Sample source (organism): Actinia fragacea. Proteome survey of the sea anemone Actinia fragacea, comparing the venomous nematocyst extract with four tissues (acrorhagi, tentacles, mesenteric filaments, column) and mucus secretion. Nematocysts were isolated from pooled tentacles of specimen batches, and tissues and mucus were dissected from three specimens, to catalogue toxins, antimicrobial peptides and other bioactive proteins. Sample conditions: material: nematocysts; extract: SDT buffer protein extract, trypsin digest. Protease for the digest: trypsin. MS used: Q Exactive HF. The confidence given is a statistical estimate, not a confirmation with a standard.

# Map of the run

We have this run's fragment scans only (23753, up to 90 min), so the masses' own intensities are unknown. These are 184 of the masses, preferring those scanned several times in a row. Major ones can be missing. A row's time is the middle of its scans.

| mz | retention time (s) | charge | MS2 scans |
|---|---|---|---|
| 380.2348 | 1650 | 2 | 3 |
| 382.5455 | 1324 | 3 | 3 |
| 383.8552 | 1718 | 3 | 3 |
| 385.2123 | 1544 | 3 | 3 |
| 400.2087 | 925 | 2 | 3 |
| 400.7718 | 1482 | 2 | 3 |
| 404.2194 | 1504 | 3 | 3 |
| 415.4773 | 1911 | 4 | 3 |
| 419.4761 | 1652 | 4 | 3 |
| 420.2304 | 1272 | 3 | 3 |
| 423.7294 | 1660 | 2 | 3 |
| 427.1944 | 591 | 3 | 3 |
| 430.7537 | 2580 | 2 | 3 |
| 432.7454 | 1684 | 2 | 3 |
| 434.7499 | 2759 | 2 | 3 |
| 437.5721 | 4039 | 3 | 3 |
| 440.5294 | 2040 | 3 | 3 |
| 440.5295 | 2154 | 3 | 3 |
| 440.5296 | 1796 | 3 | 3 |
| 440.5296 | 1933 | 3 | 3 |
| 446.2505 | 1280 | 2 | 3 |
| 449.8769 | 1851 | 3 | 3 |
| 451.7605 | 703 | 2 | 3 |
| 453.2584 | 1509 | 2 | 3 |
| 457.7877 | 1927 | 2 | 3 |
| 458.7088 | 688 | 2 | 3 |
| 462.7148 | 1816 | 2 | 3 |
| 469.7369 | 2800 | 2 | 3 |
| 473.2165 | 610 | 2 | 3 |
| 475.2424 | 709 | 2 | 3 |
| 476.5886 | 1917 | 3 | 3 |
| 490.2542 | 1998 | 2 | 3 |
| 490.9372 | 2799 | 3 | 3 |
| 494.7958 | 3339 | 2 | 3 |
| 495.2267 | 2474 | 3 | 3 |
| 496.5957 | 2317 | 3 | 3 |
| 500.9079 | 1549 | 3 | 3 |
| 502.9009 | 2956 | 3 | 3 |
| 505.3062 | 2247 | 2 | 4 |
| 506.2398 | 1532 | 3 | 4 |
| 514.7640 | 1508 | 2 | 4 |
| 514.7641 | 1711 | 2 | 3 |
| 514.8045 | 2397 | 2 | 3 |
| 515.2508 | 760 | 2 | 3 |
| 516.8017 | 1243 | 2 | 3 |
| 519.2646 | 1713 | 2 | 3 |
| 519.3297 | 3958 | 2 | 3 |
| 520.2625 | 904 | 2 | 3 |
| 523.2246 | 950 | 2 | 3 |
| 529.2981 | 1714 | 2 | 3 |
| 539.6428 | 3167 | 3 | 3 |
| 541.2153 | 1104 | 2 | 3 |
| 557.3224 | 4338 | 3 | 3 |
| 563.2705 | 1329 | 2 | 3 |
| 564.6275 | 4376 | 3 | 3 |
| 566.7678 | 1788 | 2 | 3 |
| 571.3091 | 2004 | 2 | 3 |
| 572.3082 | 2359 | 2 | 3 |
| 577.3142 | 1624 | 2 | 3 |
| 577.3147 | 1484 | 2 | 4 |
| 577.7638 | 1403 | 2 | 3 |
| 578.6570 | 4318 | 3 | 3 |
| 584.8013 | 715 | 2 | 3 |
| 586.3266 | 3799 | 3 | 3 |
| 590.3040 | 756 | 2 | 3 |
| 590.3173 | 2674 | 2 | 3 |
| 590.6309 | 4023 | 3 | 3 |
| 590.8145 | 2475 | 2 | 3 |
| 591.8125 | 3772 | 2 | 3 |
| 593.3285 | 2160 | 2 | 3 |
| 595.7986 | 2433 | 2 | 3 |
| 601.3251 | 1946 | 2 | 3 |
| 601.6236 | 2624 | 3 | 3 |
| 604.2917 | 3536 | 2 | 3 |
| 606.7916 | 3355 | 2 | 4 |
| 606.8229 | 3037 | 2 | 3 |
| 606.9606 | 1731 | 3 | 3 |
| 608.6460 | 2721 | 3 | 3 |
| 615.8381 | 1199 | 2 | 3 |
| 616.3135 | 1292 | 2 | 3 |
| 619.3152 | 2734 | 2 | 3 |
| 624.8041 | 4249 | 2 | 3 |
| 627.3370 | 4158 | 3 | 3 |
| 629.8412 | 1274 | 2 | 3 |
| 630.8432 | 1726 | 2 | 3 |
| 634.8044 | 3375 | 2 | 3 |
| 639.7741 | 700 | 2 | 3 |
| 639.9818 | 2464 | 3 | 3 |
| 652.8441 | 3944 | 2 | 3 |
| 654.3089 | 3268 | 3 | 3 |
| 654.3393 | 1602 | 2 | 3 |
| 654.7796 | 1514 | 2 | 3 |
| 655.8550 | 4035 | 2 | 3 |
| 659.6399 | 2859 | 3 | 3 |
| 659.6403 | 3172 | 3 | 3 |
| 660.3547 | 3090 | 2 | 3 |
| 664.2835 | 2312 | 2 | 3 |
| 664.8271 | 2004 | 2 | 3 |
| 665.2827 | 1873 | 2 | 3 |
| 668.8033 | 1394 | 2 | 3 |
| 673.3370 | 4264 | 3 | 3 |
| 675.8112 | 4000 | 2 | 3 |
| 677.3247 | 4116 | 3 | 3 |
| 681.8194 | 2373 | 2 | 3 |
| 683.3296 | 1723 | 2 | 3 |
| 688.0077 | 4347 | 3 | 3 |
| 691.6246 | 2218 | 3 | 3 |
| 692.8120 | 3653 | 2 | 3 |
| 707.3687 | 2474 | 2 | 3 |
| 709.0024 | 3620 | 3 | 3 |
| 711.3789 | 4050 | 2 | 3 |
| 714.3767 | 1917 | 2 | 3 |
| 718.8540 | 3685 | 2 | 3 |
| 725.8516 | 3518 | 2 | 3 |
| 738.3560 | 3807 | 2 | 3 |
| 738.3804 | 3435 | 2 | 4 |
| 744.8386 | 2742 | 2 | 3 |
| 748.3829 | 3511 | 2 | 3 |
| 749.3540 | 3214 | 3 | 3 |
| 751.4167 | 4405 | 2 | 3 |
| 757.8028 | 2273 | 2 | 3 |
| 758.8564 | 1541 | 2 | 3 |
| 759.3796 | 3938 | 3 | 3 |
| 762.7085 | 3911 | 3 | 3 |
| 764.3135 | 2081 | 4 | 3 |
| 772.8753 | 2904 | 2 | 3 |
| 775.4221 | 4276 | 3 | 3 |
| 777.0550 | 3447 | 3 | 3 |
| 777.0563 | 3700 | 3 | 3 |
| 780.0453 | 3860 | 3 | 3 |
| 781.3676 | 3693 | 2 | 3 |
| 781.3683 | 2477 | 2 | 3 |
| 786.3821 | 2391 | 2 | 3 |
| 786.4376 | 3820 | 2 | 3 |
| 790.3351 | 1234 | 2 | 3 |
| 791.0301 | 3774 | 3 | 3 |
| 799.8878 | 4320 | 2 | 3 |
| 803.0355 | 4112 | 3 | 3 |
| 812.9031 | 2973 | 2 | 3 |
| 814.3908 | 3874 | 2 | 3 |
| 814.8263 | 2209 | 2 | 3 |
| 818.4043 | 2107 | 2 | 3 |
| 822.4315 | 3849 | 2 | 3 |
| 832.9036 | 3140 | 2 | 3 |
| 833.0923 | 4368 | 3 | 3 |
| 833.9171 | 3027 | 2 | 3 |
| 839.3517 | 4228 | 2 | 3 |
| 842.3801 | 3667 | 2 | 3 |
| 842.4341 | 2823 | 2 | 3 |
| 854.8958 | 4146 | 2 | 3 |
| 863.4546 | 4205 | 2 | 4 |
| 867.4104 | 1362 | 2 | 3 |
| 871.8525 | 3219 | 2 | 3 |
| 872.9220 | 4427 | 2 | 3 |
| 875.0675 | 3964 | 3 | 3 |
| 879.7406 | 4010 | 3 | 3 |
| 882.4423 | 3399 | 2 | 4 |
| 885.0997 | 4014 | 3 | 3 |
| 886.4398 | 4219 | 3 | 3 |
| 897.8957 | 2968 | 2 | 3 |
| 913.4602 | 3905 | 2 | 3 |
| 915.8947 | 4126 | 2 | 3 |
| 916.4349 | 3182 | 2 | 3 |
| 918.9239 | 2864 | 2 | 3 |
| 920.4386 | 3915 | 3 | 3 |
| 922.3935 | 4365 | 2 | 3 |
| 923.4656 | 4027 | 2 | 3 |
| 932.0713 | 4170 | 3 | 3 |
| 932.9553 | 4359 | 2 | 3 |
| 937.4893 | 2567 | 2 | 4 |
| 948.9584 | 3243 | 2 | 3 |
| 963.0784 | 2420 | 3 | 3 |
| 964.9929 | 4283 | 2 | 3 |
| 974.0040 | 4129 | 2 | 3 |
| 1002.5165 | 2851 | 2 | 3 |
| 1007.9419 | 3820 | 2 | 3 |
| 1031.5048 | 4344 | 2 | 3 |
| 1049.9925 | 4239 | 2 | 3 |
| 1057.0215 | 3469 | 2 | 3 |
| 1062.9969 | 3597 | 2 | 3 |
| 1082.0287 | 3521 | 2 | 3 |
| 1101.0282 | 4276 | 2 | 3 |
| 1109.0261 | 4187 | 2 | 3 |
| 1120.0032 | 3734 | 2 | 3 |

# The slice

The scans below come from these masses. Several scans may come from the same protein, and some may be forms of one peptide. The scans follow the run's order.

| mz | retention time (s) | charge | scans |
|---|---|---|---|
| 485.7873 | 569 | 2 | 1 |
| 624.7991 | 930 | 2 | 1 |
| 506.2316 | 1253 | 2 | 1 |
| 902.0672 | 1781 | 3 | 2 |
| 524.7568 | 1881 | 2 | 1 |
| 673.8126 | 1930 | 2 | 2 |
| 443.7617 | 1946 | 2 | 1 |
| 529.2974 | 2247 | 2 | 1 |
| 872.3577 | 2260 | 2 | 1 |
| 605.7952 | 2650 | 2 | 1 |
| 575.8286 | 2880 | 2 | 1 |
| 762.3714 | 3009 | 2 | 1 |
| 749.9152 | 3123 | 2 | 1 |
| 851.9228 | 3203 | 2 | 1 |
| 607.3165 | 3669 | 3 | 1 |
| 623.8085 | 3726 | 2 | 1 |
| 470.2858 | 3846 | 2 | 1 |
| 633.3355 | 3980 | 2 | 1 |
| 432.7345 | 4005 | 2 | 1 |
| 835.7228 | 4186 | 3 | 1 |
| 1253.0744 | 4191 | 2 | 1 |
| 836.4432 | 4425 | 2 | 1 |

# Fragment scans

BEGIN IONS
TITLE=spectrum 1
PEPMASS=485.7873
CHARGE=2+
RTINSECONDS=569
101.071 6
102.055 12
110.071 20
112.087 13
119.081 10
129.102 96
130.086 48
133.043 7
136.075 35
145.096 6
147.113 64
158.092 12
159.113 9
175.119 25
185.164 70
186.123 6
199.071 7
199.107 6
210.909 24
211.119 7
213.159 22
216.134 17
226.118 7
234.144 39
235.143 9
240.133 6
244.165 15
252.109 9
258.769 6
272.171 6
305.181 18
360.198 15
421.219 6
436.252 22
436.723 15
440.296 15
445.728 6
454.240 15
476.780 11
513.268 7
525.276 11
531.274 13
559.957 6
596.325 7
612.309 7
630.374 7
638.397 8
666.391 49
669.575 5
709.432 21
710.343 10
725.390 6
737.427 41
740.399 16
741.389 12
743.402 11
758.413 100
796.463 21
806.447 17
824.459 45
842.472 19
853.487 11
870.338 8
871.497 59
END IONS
Explained peaks:
m/z 147.11: y1 +K
m/z 234.14: y2 +S
m/z 305.18: y3 +A
m/z 531.27: y5 +PE
m/z 758.41: y7 +AR
m/z 871.50: y8 +L
m/z 436.25: y8++
m/z 213.16: b2 +VL
m/z 440.30: b4 +AR
m/z 666.39: b6 +PE
m/z 737.43: b7 +A
m/z 824.46: b8 +S
m/z 129.10: y1-H2O
m/z 130.09: y1-NH3
m/z 216.13: y2-H2O
m/z 513.27: y5-H2O
m/z 740.40: y7-H2O
m/z 741.39: y7-NH3
m/z 853.49: y8-H2O
m/z 806.45: b8-H2O
m/z 185.16: a2
m/z 638.40: a6
m/z 709.43: a7
m/z 796.46: a8
m/z 476.78: parent-H2O++
m/z 454.24: internal ARPE
m/z 102.06: Imm-E
m/z 112.09: Imm-R-NH3
Interpretation: VLARPEASK
Conf.: 0.99

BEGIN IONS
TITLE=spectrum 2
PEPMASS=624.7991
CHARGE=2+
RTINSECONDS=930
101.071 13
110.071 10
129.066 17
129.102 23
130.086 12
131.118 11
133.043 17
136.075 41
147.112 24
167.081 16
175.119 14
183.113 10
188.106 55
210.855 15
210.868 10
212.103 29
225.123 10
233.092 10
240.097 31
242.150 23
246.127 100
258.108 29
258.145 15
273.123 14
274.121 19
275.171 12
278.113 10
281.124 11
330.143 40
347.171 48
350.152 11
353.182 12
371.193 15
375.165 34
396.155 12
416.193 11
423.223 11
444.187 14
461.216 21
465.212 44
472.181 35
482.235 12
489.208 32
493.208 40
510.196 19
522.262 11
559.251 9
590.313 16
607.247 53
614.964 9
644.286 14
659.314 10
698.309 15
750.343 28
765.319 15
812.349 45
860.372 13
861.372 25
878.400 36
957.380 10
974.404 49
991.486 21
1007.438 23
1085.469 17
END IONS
Explained peaks:
m/z 147.11: y1 +K
m/z 275.17: y2 +Q
m/z 590.31: y5 +SEV
m/z 750.34: y6 +C[Carbamidomethyl]
m/z 878.40: y7 +Q
m/z 991.49: y8 +I
m/z 258.11: b2 +EQ
m/z 371.19: b3 +I
m/z 129.10: y1-H2O
m/z 130.09: y1-NH3
m/z 258.15: y2-NH3
m/z 861.37: y7-NH3
m/z 240.10: b2-H2O
m/z 353.18: b3-H2O
m/z 489.21: internal IQC[Carbamidomethyl]S
m/z 101.07: Imm-Q
m/z 133.04: Imm-C(cam)
Interpretation: EQIQC[Carbamidomethyl]SEVQK
Conf.: 0.99

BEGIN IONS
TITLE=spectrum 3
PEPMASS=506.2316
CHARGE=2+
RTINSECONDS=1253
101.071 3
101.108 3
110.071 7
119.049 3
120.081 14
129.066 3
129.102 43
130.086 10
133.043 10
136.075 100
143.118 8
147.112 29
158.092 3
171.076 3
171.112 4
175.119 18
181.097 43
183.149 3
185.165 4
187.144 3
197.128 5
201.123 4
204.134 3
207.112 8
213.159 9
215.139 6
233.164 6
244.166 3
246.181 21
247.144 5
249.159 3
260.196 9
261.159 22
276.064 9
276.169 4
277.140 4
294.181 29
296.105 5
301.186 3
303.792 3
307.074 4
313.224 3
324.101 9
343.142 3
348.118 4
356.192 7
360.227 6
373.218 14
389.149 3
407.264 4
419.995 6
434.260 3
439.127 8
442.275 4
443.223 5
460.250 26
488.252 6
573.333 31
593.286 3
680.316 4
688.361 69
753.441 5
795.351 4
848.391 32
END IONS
Explained peaks:
m/z 175.12: y1 +R
m/z 276.17: y2 +T
m/z 373.22: y3 +P
m/z 460.25: y4 +S
m/z 573.33: y5 +L
m/z 688.36: y6 +D
m/z 848.39: y7 +C[Carbamidomethyl]
m/z 324.10: b2 +YC[Carbamidomethyl]
m/z 439.13: b3 +D
m/z 158.09: y1-NH3
m/z 356.19: y3-NH3
m/z 443.22: y4-NH3
m/z 296.11: a2
m/z 201.12: internal LS
m/z 276.06: internal C[Carbamidomethyl]D
m/z 389.15: internal C[Carbamidomethyl]DL
m/z 133.04: Imm-C(cam)
m/z 136.08: Imm-Y
Interpretation: YC[Carbamidomethyl]DLSPTR
Conf.: 0.99

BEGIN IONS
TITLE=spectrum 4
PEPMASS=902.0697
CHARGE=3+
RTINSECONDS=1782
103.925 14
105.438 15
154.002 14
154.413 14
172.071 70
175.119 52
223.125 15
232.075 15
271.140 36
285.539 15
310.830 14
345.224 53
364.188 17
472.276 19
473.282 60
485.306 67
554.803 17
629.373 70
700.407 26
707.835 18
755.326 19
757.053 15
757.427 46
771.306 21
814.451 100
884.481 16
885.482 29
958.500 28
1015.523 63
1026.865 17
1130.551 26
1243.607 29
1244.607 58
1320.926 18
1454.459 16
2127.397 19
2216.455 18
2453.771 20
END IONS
Explained peaks: no assignments
Interpretation: unidentified

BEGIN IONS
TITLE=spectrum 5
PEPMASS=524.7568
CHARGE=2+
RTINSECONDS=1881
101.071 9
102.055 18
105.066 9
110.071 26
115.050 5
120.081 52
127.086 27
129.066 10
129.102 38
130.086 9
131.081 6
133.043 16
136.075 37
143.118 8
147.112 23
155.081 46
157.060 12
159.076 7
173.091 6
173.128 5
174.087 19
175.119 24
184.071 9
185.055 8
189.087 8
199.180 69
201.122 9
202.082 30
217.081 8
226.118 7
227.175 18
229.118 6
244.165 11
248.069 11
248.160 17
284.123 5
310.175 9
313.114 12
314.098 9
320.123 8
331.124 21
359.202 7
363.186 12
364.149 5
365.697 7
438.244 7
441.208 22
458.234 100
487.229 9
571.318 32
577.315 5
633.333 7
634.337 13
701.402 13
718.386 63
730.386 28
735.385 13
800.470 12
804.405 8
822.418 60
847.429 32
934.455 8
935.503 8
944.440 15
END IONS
Explained peaks:
m/z 175.12: y1 +R
m/z 458.23: y4 +PGE
m/z 571.32: y5 +L
m/z 718.39: y6 +F
m/z 847.43: y7 +E
m/z 934.46: y8 +S
m/z 202.08: b2 +NS
m/z 331.12: b3 +E
m/z 441.21: y4-NH3
m/z 184.07: b2-H2O
m/z 185.06: b2-NH3
m/z 313.11: b3-H2O
m/z 314.10: b3-NH3
m/z 174.09: a2
m/z 284.12: internal PGE
m/z 364.15: internal SEF
m/z 102.06: Imm-E
m/z 120.08: Imm-F
Interpretation: NSEFLPGER
Conf.: 0.99

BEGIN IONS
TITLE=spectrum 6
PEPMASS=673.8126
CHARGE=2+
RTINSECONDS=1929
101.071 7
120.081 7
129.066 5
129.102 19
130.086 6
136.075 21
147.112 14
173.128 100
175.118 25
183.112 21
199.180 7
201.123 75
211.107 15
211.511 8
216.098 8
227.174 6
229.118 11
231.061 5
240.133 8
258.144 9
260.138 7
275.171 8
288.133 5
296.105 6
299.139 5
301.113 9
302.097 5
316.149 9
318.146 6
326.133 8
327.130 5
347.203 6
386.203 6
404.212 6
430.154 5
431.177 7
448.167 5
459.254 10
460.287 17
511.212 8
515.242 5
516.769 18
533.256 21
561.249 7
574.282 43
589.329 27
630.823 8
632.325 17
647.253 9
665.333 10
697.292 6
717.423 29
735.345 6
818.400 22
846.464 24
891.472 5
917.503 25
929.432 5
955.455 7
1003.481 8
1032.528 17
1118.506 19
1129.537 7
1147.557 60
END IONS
Explained peaks:
m/z 147.11: y1 +K
m/z 275.17: y2 +Q
m/z 404.21: y3 +E
m/z 533.26: y4 +E
m/z 632.33: y5 +V
m/z 818.40: y6 +W
m/z 1003.48: y8 +GQ
m/z 1118.51: y9 +D
m/z 229.12: b2 +EV
m/z 129.10: y1-H2O
m/z 130.09: y1-NH3
m/z 258.14: y2-NH3
m/z 386.20: y3-H2O
m/z 515.24: y4-H2O
m/z 929.43: y7-NH3
m/z 211.11: b2-H2O
m/z 326.13: b3-H2O
m/z 511.21: b5-H2O
m/z 697.29: b6-H2O
m/z 201.12: a2
m/z 316.15: a3
m/z 301.11: internal DGQ
m/z 101.07: Imm-Q
Interpretation: EVDGQWVEEQK
Conf.: 0.99

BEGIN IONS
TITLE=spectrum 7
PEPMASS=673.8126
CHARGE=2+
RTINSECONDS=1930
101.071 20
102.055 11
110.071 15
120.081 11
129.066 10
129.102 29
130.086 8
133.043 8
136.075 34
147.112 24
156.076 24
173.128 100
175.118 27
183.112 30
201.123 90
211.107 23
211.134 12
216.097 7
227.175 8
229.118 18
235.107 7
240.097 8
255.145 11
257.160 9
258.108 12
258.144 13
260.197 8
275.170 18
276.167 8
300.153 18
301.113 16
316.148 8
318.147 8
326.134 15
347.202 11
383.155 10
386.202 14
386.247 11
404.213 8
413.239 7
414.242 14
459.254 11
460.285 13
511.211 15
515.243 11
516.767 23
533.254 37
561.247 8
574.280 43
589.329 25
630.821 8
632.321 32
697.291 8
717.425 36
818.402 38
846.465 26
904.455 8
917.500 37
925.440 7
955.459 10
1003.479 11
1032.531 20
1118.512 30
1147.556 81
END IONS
The same precursor as scan 6 and at about the same time. The peaks in common include that scan's y1, y2, y3, y4, y5, y6, y8 and y9.
Explained peaks:
m/z 147.11: y1 +K
m/z 275.17: y2 +Q
m/z 404.21: y3 +E
m/z 533.25: y4 +E
m/z 632.32: y5 +V
m/z 818.40: y6 +W
m/z 1003.48: y8 +GQ
m/z 1118.51: y9 +D
m/z 229.12: b2 +EV
m/z 129.10: y1-H2O
m/z 130.09: y1-NH3
m/z 257.16: y2-H2O
m/z 258.14: y2-NH3
m/z 386.20: y3-H2O
m/z 515.24: y4-H2O
m/z 211.11: b2-H2O
m/z 326.13: b3-H2O
m/z 383.16: b4-H2O
m/z 511.21: b5-H2O
m/z 697.29: b6-H2O
m/z 102.06: a1
m/z 201.12: a2
m/z 316.15: a3
m/z 301.11: internal DGQ
m/z 101.07: Imm-Q
Interpretation: EVDGQWVEEQK
Conf.: 0.99

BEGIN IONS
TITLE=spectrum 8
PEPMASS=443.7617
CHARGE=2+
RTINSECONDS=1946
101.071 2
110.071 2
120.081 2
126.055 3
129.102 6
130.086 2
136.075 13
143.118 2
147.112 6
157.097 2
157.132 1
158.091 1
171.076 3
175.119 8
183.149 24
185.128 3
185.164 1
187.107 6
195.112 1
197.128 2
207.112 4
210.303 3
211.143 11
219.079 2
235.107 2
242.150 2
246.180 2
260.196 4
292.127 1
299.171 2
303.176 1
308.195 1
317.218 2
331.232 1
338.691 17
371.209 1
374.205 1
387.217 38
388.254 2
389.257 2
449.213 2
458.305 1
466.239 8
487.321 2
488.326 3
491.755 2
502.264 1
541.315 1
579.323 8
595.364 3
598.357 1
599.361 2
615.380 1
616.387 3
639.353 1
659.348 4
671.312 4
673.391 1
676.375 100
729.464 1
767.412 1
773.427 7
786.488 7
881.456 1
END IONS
Explained peaks:
m/z 175.12: y1 +R
m/z 303.18: y2 +Q
m/z 466.24: y3 +Y
m/z 579.32: y4 +L
m/z 676.38: y5 +P
m/z 338.69: y5++
m/z 773.43: y6 +P
m/z 387.22: y6++
m/z 211.14: b2 +LP
m/z 308.20: b3 +P
m/z 158.09: y1-NH3
m/z 449.21: y3-NH3
m/z 659.35: y5-NH3
m/z 183.15: a2
m/z 195.11: internal PP
m/z 292.13: internal YQ
m/z 374.21: internal PLY
m/z 502.26: internal PLYQ
m/z 101.07: Imm-Q
m/z 136.08: Imm-Y
Interpretation: LPPLYQR
Conf.: 0.99

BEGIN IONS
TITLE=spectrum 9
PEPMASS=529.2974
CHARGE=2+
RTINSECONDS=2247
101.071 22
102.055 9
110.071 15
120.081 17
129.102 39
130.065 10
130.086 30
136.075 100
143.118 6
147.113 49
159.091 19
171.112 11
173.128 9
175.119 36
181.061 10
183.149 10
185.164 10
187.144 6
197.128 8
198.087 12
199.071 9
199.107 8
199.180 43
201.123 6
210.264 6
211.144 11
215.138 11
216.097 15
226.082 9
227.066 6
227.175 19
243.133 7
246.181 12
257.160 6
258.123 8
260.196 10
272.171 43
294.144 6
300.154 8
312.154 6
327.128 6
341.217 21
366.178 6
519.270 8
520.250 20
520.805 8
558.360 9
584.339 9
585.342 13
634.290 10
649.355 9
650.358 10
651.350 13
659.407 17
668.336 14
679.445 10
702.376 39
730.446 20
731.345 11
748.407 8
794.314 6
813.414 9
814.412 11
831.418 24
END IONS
Explained peaks:
m/z 175.12: y1 +R
m/z 702.38: y6
m/z 831.42: y7 +E
m/z 227.18: b2 +LI
m/z 813.41: y7-H2O
m/z 199.18: a2
m/z 102.06: Imm-E
Interpretation: LIEPTELSR
Conf.: 0.90

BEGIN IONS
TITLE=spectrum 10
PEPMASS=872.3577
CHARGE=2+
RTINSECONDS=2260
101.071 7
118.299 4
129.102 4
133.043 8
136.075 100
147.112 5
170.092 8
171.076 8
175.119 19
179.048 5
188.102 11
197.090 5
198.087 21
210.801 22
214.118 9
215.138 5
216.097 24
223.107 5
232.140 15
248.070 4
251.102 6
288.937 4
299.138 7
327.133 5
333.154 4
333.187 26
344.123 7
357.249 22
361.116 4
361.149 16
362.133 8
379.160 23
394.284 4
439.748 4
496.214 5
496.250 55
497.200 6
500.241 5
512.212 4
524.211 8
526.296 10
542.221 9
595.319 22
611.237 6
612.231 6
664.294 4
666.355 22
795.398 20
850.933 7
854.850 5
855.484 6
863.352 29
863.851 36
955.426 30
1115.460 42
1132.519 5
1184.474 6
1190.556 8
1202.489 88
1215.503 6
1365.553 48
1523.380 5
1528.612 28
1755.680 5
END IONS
Explained peaks:
m/z 175.12: y1 +R
m/z 232.14: y2 +G
m/z 333.19: y3 +T
m/z 496.25: y4 +Y
m/z 595.32: y5 +V
m/z 666.36: y6 +A
m/z 795.40: y7 +E
m/z 955.43: y8 +C[Carbamidomethyl]
m/z 1115.46: y9 +C[Carbamidomethyl]
m/z 1202.49: y10 +S
m/z 1365.55: y11 +Y
m/z 1528.61: y12 +Y
m/z 216.10: b2 +QS
m/z 379.16: b3 +Y
m/z 542.22: b4 +Y
m/z 1184.47: y10-H2O
m/z 198.09: b2-H2O
m/z 361.15: b3-H2O
m/z 362.13: b3-NH3
m/z 524.21: b4-H2O
m/z 612.23: b5-NH3
m/z 101.07: a1
m/z 188.10: a2
m/z 863.35: parent-H2O++
m/z 223.11: internal SY-CO
m/z 248.07: internal SC[Carbamidomethyl]
m/z 251.10: internal SY
m/z 299.14: internal YY-CO
m/z 327.13: internal YY
m/z 361.12: internal C[Carbamidomethyl]EA
m/z 133.04: Imm-C(cam)
m/z 136.08: Imm-Y
m/z 863.85: parent-H2O++ iso1
Interpretation: QSYYSC[Carbamidomethyl]C[Carbamidomethyl]EAVYTGR
Conf.: 0.99

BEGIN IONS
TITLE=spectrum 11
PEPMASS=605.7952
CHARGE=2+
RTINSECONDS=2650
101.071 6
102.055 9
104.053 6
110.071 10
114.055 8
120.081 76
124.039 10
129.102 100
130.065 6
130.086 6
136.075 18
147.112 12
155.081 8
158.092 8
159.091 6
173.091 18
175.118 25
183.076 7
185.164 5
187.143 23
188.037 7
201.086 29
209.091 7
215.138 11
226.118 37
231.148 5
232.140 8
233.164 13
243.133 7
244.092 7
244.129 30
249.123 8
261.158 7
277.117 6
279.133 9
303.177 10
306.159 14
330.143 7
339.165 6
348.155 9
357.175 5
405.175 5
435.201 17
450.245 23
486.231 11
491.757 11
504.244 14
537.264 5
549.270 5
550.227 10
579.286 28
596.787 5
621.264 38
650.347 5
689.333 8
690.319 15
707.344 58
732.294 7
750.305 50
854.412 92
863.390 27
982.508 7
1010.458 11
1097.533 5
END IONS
Explained peaks:
m/z 175.12: y1 +R
m/z 232.14: y2 +G
m/z 303.18: y3 +A
m/z 450.25: y4 +F
m/z 579.29: y5 +E
m/z 707.34: y6 +Q
m/z 854.41: y7 +F
m/z 982.51: y8 +K
m/z 491.76: y8++
m/z 1097.53: y9 +D
m/z 549.27: y9++
m/z 114.06: b1 +[Acetyl]-A
m/z 357.18: b3 +DK
m/z 504.24: b4 +F
m/z 158.09: y1-NH3
m/z 689.33: y6-H2O
m/z 690.32: y6-NH3
m/z 339.17: b3-H2O
m/z 486.23: b4-H2O
m/z 201.09: a2
m/z 596.79: parent-H2O++
m/z 244.13: internal DK
m/z 249.12: internal EF-CO
m/z 277.12: internal EF
m/z 405.18: internal FQE
m/z 101.07: Imm-Q
m/z 102.06: Imm-E
m/z 120.08: Imm-F
Interpretation: [Acetyl]-ADKFQEFAGR
Conf.: 0.99
Looks chimeric with: EAFLEADEMR (2+, m/z 605.77): y2 306.16, b3 348.16, y3 435.20, y4 550.23, y5 621.26, y6 750.31, y7 863.39, y8 1010.46

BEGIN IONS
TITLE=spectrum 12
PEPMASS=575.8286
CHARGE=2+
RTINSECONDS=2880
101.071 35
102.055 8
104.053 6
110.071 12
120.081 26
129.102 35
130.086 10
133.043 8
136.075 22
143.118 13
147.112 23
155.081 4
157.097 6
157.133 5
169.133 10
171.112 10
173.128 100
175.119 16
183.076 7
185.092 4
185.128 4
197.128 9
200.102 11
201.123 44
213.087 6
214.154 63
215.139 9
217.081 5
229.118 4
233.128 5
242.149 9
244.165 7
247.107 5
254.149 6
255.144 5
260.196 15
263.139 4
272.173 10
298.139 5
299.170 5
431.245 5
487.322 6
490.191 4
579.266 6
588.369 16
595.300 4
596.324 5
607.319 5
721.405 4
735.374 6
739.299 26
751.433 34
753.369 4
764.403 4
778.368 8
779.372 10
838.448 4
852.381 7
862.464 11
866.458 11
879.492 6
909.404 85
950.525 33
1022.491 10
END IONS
Explained peaks:
m/z 147.11: y1 +K
m/z 260.20: y2 +I
m/z 487.32: y5 +GGI
m/z 244.17: y5++
m/z 588.37: y6 +T
m/z 751.43: y7 +Y
m/z 879.49: y8 +Q
m/z 950.53: y9 +A
m/z 201.12: b2 +SI
m/z 778.37: b8
m/z 129.10: y1-H2O
m/z 130.09: y1-NH3
m/z 862.46: y8-NH3
m/z 431.25: y8-H2O++
m/z 254.15: b3-H2O
m/z 173.13: a2
m/z 101.07: Imm-Q
m/z 136.08: Imm-Y
Interpretation: SIAQYTGGIIK
Conf.: 0.99

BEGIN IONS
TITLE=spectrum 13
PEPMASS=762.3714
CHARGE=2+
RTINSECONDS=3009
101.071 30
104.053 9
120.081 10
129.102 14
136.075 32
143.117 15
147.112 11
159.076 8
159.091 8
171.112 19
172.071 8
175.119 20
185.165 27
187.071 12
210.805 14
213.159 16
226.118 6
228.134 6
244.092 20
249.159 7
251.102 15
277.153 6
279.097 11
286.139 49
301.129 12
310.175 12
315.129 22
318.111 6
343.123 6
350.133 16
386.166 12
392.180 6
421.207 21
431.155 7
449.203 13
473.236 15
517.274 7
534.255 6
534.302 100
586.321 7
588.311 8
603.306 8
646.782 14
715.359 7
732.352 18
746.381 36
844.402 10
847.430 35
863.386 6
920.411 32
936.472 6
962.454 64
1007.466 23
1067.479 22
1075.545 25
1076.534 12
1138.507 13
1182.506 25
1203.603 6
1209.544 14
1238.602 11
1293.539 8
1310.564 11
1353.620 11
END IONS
Explained peaks:
m/z 175.12: y1 +R
m/z 534.30: y4 +PYV
m/z 746.38: y6 +PD
m/z 847.43: y7 +T
m/z 962.45: y8 +D
m/z 1075.55: y9 +I
m/z 1238.60: y10 +Y
m/z 1353.62: y11 +D
m/z 171.11: b2 +VA
m/z 286.14: b3 +D
m/z 449.20: b4 +Y
m/z 517.27: y4-NH3
m/z 143.12: a2
m/z 421.21: a4
m/z 159.08: internal AD-CO
m/z 187.07: internal AD
m/z 249.16: internal YI-CO
m/z 251.10: internal DY-CO
m/z 277.15: internal YI
m/z 279.10: internal DY
m/z 350.13: internal ADY
m/z 392.18: internal DYI
m/z 136.08: Imm-Y
Interpretation: VADYIDTPDPYVR
Conf.: 0.99

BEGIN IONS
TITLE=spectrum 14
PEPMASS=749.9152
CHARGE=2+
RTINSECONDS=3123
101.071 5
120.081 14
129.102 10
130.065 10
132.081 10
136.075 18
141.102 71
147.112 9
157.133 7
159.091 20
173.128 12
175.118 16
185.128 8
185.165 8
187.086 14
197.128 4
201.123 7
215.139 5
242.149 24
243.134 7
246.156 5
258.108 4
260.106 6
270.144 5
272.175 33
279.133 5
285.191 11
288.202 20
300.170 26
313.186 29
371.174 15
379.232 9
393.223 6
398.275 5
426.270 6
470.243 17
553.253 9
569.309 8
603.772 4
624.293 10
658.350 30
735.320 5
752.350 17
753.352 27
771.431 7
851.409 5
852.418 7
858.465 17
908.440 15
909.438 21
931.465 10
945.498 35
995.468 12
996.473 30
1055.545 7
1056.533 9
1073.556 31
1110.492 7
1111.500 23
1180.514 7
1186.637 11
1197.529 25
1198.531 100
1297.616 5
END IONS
Explained peaks:
m/z 175.12: y1 +R
m/z 288.20: y2 +L
m/z 658.35: y6
m/z 771.43: y7 +L
m/z 858.47: y8 +S
m/z 945.50: y9 +S
m/z 1073.56: y10 +Q
m/z 1186.64: y11 +I
m/z 185.13: b2 +AL
m/z 242.15: b3 +G
m/z 313.19: b4 +A
m/z 426.27: b5 +I
m/z 1055.55: y10-H2O
m/z 1056.53: y10-NH3
m/z 157.13: a2
m/z 285.19: a4
m/z 398.28: a5
m/z 101.07: Imm-Q
Interpretation: ALGAIQSSLPASDLR
Conf.: 0.99
Looks chimeric with: LWSDSGVQAC[Carbamidomethyl]FAR (2+, m/z 748.85): y2 246.16, b2 300.17, y3 393.22, y4 553.25, y5 624.29, y6 752.35, y8 908.44, y9 995.47, y10 1110.49, y11 1197.53

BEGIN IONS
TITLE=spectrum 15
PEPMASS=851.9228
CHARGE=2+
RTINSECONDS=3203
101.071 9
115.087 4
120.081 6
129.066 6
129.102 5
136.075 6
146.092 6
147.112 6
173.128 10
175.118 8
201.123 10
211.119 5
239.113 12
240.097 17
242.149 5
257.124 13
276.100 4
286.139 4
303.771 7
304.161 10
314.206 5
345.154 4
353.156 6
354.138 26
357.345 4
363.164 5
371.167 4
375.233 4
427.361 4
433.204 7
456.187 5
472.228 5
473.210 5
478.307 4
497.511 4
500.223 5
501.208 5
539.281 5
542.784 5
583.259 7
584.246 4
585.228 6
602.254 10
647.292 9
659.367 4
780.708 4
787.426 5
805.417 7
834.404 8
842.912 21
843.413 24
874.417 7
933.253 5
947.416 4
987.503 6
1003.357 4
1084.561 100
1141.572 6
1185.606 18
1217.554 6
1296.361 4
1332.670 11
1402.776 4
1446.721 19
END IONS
Explained peaks:
m/z 175.12: y1 +R
m/z 304.16: y2 +E
m/z 433.20: y3 +E
m/z 659.37: y5 +LI
m/z 787.43: y6 +Q
m/z 987.50: y8 +AE
m/z 1084.56: y9 +P
m/z 542.78: y9++
m/z 1185.61: y10 +T
m/z 1332.67: y11 +F
m/z 1446.72: y12 +N
m/z 257.12: b2 +QQ
m/z 371.17: b3 +N
m/z 239.11: b2-H2O
m/z 240.10: b2-NH3
m/z 353.16: b3-H2O
m/z 354.14: b3-NH3
m/z 500.22: b4-H2O
m/z 501.21: b4-NH3
m/z 602.25: b5-NH3
m/z 101.07: a1
m/z 842.91: parent-H2O++
m/z 843.41: parent-NH3++
m/z 242.15: internal QL
m/z 345.15: internal NFT-H2O
m/z 363.16: internal NFT
m/z 539.28: internal PAEQL
m/z 120.08: Imm-F
Interpretation: QQNFTPAEQLIEER
Conf.: 0.99

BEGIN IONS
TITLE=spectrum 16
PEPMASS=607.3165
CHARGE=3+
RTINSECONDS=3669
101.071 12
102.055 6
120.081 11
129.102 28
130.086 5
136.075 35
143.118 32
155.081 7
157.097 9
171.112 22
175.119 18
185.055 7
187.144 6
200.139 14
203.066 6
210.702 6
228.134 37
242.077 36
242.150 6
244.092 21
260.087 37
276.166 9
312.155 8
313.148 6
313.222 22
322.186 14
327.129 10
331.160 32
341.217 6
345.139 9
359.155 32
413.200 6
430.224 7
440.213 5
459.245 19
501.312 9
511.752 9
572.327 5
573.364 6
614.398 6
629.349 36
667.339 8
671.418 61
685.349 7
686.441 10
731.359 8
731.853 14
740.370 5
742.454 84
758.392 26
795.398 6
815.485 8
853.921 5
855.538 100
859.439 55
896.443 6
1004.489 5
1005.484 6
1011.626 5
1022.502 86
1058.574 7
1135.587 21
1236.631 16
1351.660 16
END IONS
Explained peaks:
m/z 175.12: y1 +R
m/z 322.19: y2 +F
m/z 459.25: y3 +H
m/z 572.33: y4 +L
m/z 629.35: y5 +G
m/z 758.39: y6 +E
m/z 859.44: y7 +T
m/z 430.22: y7++
m/z 1022.50: y8 +Y
m/z 511.75: y8++
m/z 1135.59: y9 +I
m/z 1236.63: y10 +T
m/z 1351.66: y11 +D
m/z 740.37: y12++ +Q
m/z 853.92: y15++ +GGI
m/z 171.11: b2 +IG
m/z 228.13: b3 +G
m/z 341.22: b4 +I
m/z 685.35: b7 +QDT
m/z 1004.49: y8-H2O
m/z 1005.48: y8-NH3
m/z 731.36: y12-H2O++
m/z 731.85: y12-NH3++
m/z 667.34: b7-H2O
m/z 143.12: a2
m/z 200.14: a3
m/z 313.22: a4
m/z 242.15: internal IQ
m/z 244.09: internal QD
m/z 327.13: internal QDT-H2O
m/z 345.14: internal QDT
m/z 101.07: Imm-Q
m/z 102.06: Imm-E
m/z 120.08: Imm-F
m/z 136.08: Imm-Y
Interpretation: IGGIQDTIYTEGLHFR
Conf.: 0.99

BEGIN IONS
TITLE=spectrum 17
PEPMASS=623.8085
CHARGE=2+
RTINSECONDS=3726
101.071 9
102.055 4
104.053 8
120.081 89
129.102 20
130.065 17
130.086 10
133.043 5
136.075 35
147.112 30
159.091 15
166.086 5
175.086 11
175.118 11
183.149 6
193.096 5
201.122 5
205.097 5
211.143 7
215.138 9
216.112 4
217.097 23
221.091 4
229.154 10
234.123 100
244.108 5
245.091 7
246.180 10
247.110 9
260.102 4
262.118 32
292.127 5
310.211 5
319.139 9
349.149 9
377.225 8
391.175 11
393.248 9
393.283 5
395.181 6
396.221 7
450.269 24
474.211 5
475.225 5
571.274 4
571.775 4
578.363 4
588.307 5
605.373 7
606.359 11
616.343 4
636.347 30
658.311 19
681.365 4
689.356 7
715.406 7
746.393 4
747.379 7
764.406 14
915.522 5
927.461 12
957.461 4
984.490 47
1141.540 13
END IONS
Explained peaks:
m/z 147.11: y1 +K
m/z 246.18: y2 +V
m/z 393.25: y3 +F
m/z 450.27: y4 +G
m/z 636.35: y5 +W
m/z 764.41: y6 +Q
m/z 927.46: y7 +Y
m/z 984.49: y8 +G
m/z 262.12: b2 +NF
m/z 319.14: b3 +G
m/z 129.10: y1-H2O
m/z 130.09: y1-NH3
m/z 229.15: y2-NH3
m/z 747.38: y6-NH3
m/z 244.11: b2-H2O
m/z 245.09: b2-NH3
m/z 234.12: a2
m/z 193.10: internal GY-CO
m/z 205.10: internal FG
m/z 221.09: internal GY
m/z 292.13: internal YQ
m/z 349.15: internal GYQ
m/z 391.18: internal WGF
m/z 101.07: Imm-Q
m/z 120.08: Imm-F
m/z 136.08: Imm-Y
m/z 159.09: Imm-W
Interpretation: NFGYQWGFVK with an M+1 precursor
Conf.: 0.99

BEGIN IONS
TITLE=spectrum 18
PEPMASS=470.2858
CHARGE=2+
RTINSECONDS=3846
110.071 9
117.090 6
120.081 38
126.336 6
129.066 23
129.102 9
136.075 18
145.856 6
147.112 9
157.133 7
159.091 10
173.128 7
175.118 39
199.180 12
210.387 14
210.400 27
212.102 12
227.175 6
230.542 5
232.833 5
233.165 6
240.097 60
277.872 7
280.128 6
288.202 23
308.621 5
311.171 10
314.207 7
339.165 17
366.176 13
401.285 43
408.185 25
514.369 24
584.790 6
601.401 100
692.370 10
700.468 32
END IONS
Explained peaks:
m/z 175.12: y1 +R
m/z 288.20: y2 +I
m/z 401.29: y3 +L
m/z 514.37: y4 +L
m/z 601.40: y5 +S
m/z 700.47: y6 +V
m/z 240.10: b2 +[Gln->pyro-Glu]-QQ
m/z 339.17: b3 +V
m/z 408.19: b4-H2O
m/z 212.10: a2
m/z 311.17: a3
m/z 199.18: internal LL-CO
m/z 227.18: internal LL
m/z 314.21: internal SLL
Interpretation: [Gln->pyro-Glu]-QQVSLLIR
Conf.: 0.99

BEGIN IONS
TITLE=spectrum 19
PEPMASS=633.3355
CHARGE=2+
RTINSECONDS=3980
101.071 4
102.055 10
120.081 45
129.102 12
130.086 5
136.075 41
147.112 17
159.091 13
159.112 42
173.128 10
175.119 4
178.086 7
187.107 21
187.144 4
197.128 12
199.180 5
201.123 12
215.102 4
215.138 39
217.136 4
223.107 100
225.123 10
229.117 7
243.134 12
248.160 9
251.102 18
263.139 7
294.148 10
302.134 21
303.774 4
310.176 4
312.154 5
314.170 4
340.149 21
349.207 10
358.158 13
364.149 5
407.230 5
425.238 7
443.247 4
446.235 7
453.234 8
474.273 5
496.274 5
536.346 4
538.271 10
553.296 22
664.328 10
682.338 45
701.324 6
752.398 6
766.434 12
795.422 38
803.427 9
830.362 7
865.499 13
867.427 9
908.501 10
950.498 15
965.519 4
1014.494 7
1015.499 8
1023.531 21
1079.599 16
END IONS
Explained peaks:
m/z 147.11: y1 +K
m/z 248.16: y2 +T
m/z 349.21: y3 +T
m/z 496.27: y4 +F
m/z 553.30: y5 +G
m/z 682.34: y6 +E
m/z 795.42: y7 +I
m/z 908.50: y8 +L
m/z 1023.53: y9 +D
m/z 243.13: b2 +EL
m/z 358.16: b3 +D
m/z 129.10: y1-H2O
m/z 130.09: y1-NH3
m/z 664.33: y6-H2O
m/z 225.12: b2-H2O
m/z 340.15: b3-H2O
m/z 453.23: b4-H2O
m/z 102.06: a1
m/z 215.14: a2
m/z 120.08: Imm-F
Interpretation: ELDLIEGFTTK
Conf.: 0.99
Looks chimeric with: SYFDTIMIM[Oxidation]K (2+, m/z 632.80): b2 251.10, y2 294.15, y3 407.23, y4 538.27, y6 752.40, y7 867.43, y8 1014.49

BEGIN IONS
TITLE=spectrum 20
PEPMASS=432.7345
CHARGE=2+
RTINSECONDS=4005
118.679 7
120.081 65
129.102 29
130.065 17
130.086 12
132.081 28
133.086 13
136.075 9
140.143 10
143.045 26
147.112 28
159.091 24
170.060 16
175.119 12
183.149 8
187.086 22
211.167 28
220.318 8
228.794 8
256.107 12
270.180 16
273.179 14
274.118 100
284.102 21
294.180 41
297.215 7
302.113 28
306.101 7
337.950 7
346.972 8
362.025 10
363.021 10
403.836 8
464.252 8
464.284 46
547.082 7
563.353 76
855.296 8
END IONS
Explained peaks:
m/z 147.11: y1 +K
m/z 294.18: y2 +F
m/z 464.28: y4 +GL
m/z 563.35: y5 +V
m/z 302.11: b2 +DW
m/z 129.10: y1-H2O
m/z 130.09: y1-NH3
m/z 284.10: b2-H2O
m/z 274.12: a2
m/z 270.18: internal VGL
m/z 120.08: Imm-F
m/z 159.09: Imm-W
Interpretation: DWVGLFK
Conf.: 0.55

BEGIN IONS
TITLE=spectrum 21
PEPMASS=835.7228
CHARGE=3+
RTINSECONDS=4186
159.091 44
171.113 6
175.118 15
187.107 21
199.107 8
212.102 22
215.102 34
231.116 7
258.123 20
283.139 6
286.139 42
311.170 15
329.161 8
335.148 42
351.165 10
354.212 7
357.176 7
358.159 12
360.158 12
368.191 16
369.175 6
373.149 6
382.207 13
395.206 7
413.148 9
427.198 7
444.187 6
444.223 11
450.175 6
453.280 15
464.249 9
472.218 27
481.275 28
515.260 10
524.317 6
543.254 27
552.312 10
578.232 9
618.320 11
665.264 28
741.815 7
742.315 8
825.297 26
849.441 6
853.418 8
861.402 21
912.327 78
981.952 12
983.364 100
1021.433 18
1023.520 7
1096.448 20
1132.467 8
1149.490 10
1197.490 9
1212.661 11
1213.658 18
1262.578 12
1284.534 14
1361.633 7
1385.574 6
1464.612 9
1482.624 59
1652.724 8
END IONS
Explained peaks:
m/z 175.12: y1 +R
m/z 335.15: y2 +C[Carbamidomethyl]
m/z 450.18: y3 +D
m/z 578.23: y4 +Q
m/z 665.26: y5 +S
m/z 825.30: y6 +C[Carbamidomethyl]
m/z 413.15: y6++
m/z 912.33: y7 +S
m/z 983.36: y8 +A
m/z 1096.45: y9 +I
m/z 1197.49: y10 +T
m/z 1284.53: y11 +S
m/z 1385.57: y12 +T
m/z 1482.62: y13 +P
m/z 741.82: y13++
m/z 1652.72: y15 +GL
m/z 981.95: y18++ +PNV
m/z 215.10: b2 +DV
m/z 286.14: b3 +A
m/z 472.22: b4 +W
m/z 543.25: b5 +A
m/z 853.42: b8 +PNV
m/z 1023.52: b10 +GL
m/z 1464.61: y13-H2O
m/z 187.11: a2
m/z 444.22: a4
m/z 515.26: a5
m/z 171.11: internal VA
m/z 199.11: internal PT
m/z 212.10: internal PN
m/z 258.12: internal AW
m/z 283.14: internal APN
m/z 311.17: internal PNV
m/z 329.16: internal AWA
m/z 368.19: internal PNVG
m/z 382.21: internal APNV
m/z 481.28: internal PNVGL
m/z 159.09: Imm-W
m/z 742.32: y13++ iso1
Interpretation: DVAWAPNVGLPTSTIASC[Carbamidomethyl]SQDC[Carbamidomethyl]R
Conf.: 0.99
Looks chimeric with: VMEIYQPNAVVLQC[Carbamidomethyl]GADSLAGDR (3+, m/z 836.07): b2 231.12, b3 360.16, y6 618.32, y9 861.40, y10 1021.43, y11 1149.49, y12 1262.58

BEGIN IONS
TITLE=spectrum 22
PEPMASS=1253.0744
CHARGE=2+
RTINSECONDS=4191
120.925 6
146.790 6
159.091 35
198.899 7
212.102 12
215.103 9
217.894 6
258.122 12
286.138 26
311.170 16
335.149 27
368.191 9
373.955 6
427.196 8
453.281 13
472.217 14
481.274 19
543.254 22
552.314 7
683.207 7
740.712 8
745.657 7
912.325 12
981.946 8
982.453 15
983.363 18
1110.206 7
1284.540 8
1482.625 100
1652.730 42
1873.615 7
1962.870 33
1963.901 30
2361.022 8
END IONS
Same neutral mass as scan 21, in a different charge state and at about the same time. The peaks in common include scan 21's b4, b5, y2, y7, y8, y13, y15 and y18++.
Explained peaks:
m/z 335.15: y2 +C[Carbamidomethyl]R
m/z 912.33: y7
m/z 983.36: y8 +A
m/z 1482.63: y13
m/z 1652.73: y15 +GL
m/z 981.95: y18++ +PNV
m/z 215.10: b2 +DV
m/z 286.14: b3 +A
m/z 472.22: b4 +W
m/z 543.25: b5 +A
m/z 212.10: internal PN
m/z 258.12: internal AW
m/z 311.17: internal PNV
m/z 368.19: internal PNVG
m/z 481.27: internal PNVGL
m/z 159.09: Imm-W
m/z 982.45: y18++ iso1
Interpretation: DVAWAPNVGLPTSTIASC[Carbamidomethyl]SQDC[Carbamidomethyl]R
Conf.: 0.90

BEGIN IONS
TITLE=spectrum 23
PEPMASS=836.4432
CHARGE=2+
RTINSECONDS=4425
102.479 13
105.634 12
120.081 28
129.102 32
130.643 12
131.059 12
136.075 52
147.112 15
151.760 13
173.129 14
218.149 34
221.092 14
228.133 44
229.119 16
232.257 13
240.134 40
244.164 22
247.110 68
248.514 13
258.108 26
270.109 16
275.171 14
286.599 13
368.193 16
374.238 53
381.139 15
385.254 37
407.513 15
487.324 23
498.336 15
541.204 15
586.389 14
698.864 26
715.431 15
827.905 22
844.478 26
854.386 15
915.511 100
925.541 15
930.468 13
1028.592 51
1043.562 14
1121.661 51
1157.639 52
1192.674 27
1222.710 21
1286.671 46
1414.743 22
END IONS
Explained peaks:
m/z 147.11: y1 +K
m/z 218.15: y2 +A
m/z 374.24: y4 +GV
m/z 487.32: y5 +I
m/z 586.39: y6 +V
m/z 715.43: y7 +E
m/z 844.48: y8 +E
m/z 915.51: y9 +A
m/z 1028.59: y10 +I
m/z 1157.64: y11 +E
m/z 1286.67: y12 +E
m/z 1414.74: y13 +Q
m/z 129.10: y1-H2O
m/z 698.86: y13-H2O++
m/z 240.13: b3-H2O
m/z 368.19: b4-H2O
m/z 228.13: internal VQ
m/z 229.12: internal EV
m/z 258.11: internal QE
Interpretation: GTVQEEIAEEVIGVAK
Conf.: 0.99

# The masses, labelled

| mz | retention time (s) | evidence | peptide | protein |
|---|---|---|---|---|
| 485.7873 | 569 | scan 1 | VLARPEASK | Prohibitin (A0A6P8IE11) |
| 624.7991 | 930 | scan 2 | EQIQC[Carbamidomethyl]SEVQK | Tax1-binding protein 1 homolog B-like (A0A6P8IPH2) |
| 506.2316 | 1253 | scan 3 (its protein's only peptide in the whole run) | YC[Carbamidomethyl]DLSPTR | Basic proline-rich protein-like (A0A6P8HN50) (rests on one peptide) |
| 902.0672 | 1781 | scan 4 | unknown | - |
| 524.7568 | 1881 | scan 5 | NSEFLPGER | phytanoyl-CoA dioxygenase (A0A6P8J5X1) |
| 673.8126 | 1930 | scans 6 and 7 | EVDGQWVEEQK | Protein SEC13 homolog (A0A6P8IX73) |
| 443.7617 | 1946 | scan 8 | LPPLYQR | Prohibitin (A0A6P8IE11) |
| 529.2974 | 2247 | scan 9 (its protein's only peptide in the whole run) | LIEPTELSR | Wiskott-Aldrich syndrome protein family member (A0A6P8ISC4) (rests on one peptide) |
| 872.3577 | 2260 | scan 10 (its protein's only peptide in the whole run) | QSYYSC[Carbamidomethyl]C[Carbamidomethyl]EAVYTGR | Carboxypeptidase B-like (A0A6P8IEI9) (rests on one peptide) |
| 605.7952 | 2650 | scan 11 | [Acetyl]-ADKFQEFAGR | Prohibitin (A0A6P8IE11) |
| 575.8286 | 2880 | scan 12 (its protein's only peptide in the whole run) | SIAQYTGGIIK | Mitochondrial-processing peptidase subunit alpha (A0A6P8HJV6) (rests on one peptide) |
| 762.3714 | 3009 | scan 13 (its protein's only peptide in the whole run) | VADYIDTPDPYVR | Phospholipase A2 (A0A6P8IKW3) (rests on one peptide) |
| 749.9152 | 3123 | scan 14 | ALGAIQSSLPASDLR | Tax1-binding protein 1 homolog B-like (A0A6P8IPH2) |
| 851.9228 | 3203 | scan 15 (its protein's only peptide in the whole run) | QQNFTPAEQLIEER | Pericentriolar material 1 protein-like isoform X1 (A0A6P8HI87) (rests on one peptide) |
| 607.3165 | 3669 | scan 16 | IGGIQDTIYTEGLHFR | Prohibitin (A0A6P8IE11) |
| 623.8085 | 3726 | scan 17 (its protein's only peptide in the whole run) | NFGYQWGFVK with an M+1 precursor | Carboxypeptidase B-like (A0A6P8IEI9) (rests on one peptide) |
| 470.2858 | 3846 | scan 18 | [Gln->pyro-Glu]-QQVSLLIR | Prohibitin (A0A6P8IE11) |
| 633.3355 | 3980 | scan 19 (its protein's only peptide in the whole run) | ELDLIEGFTTK | palmitoyl-protein hydrolase (A0A6P8HWG0) (rests on one peptide) |
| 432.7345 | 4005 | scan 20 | DWVGLFK (uncertain) | Tax1-binding protein 1 homolog B-like (A0A6P8IPH2), if the peptide is right |
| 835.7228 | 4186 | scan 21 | DVAWAPNVGLPTSTIASC[Carbamidomethyl]SQDC[Carbamidomethyl]R | Protein SEC13 homolog (A0A6P8IX73) |
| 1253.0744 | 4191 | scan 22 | DVAWAPNVGLPTSTIASC[Carbamidomethyl]SQDC[Carbamidomethyl]R | Protein SEC13 homolog (A0A6P8IX73) |
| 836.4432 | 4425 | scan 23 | GTVQEEIAEEVIGVAK | phytanoyl-CoA dioxygenase (A0A6P8J5X1) |

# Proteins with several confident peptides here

- Scans 1, 8, 11, 16 and 18: 5 peptides of Prohibitin (LOC116300145, A0A6P8IE11, Actinia tenebrosa). These scans cover residues 2-11, 55-70, 107-122 and 157-164 of its 298 residues.
- Scans 2 and 14: 2 peptides of Tax1-binding protein 1 homolog B-like (LOC116302967, A0A6P8IPH2, Actinia tenebrosa). These scans cover residues 282-291 and 641-655 of its 1028 residues. Scan 20 may belong here too.
- Scans 5 and 23: 2 peptides of phytanoyl-CoA dioxygenase (LOC116308777, A0A6P8J5X1, Actinia tenebrosa). These scans cover residues 107-115 and 294-309 of its 338 residues.
- Scans 6, 7, 21 and 22: 2 peptides of Protein SEC13 homolog (LOC116304898, A0A6P8IX73, Actinia tenebrosa). These scans cover residues 197-207 and 217-239 of its 313 residues.
- Scans 10 and 17: 2 peptides of Carboxypeptidase B-like (LOC116299718, A0A6P8IEI9, Actinia tenebrosa). These scans cover residues 166-175 and 263-276 of its 330 residues.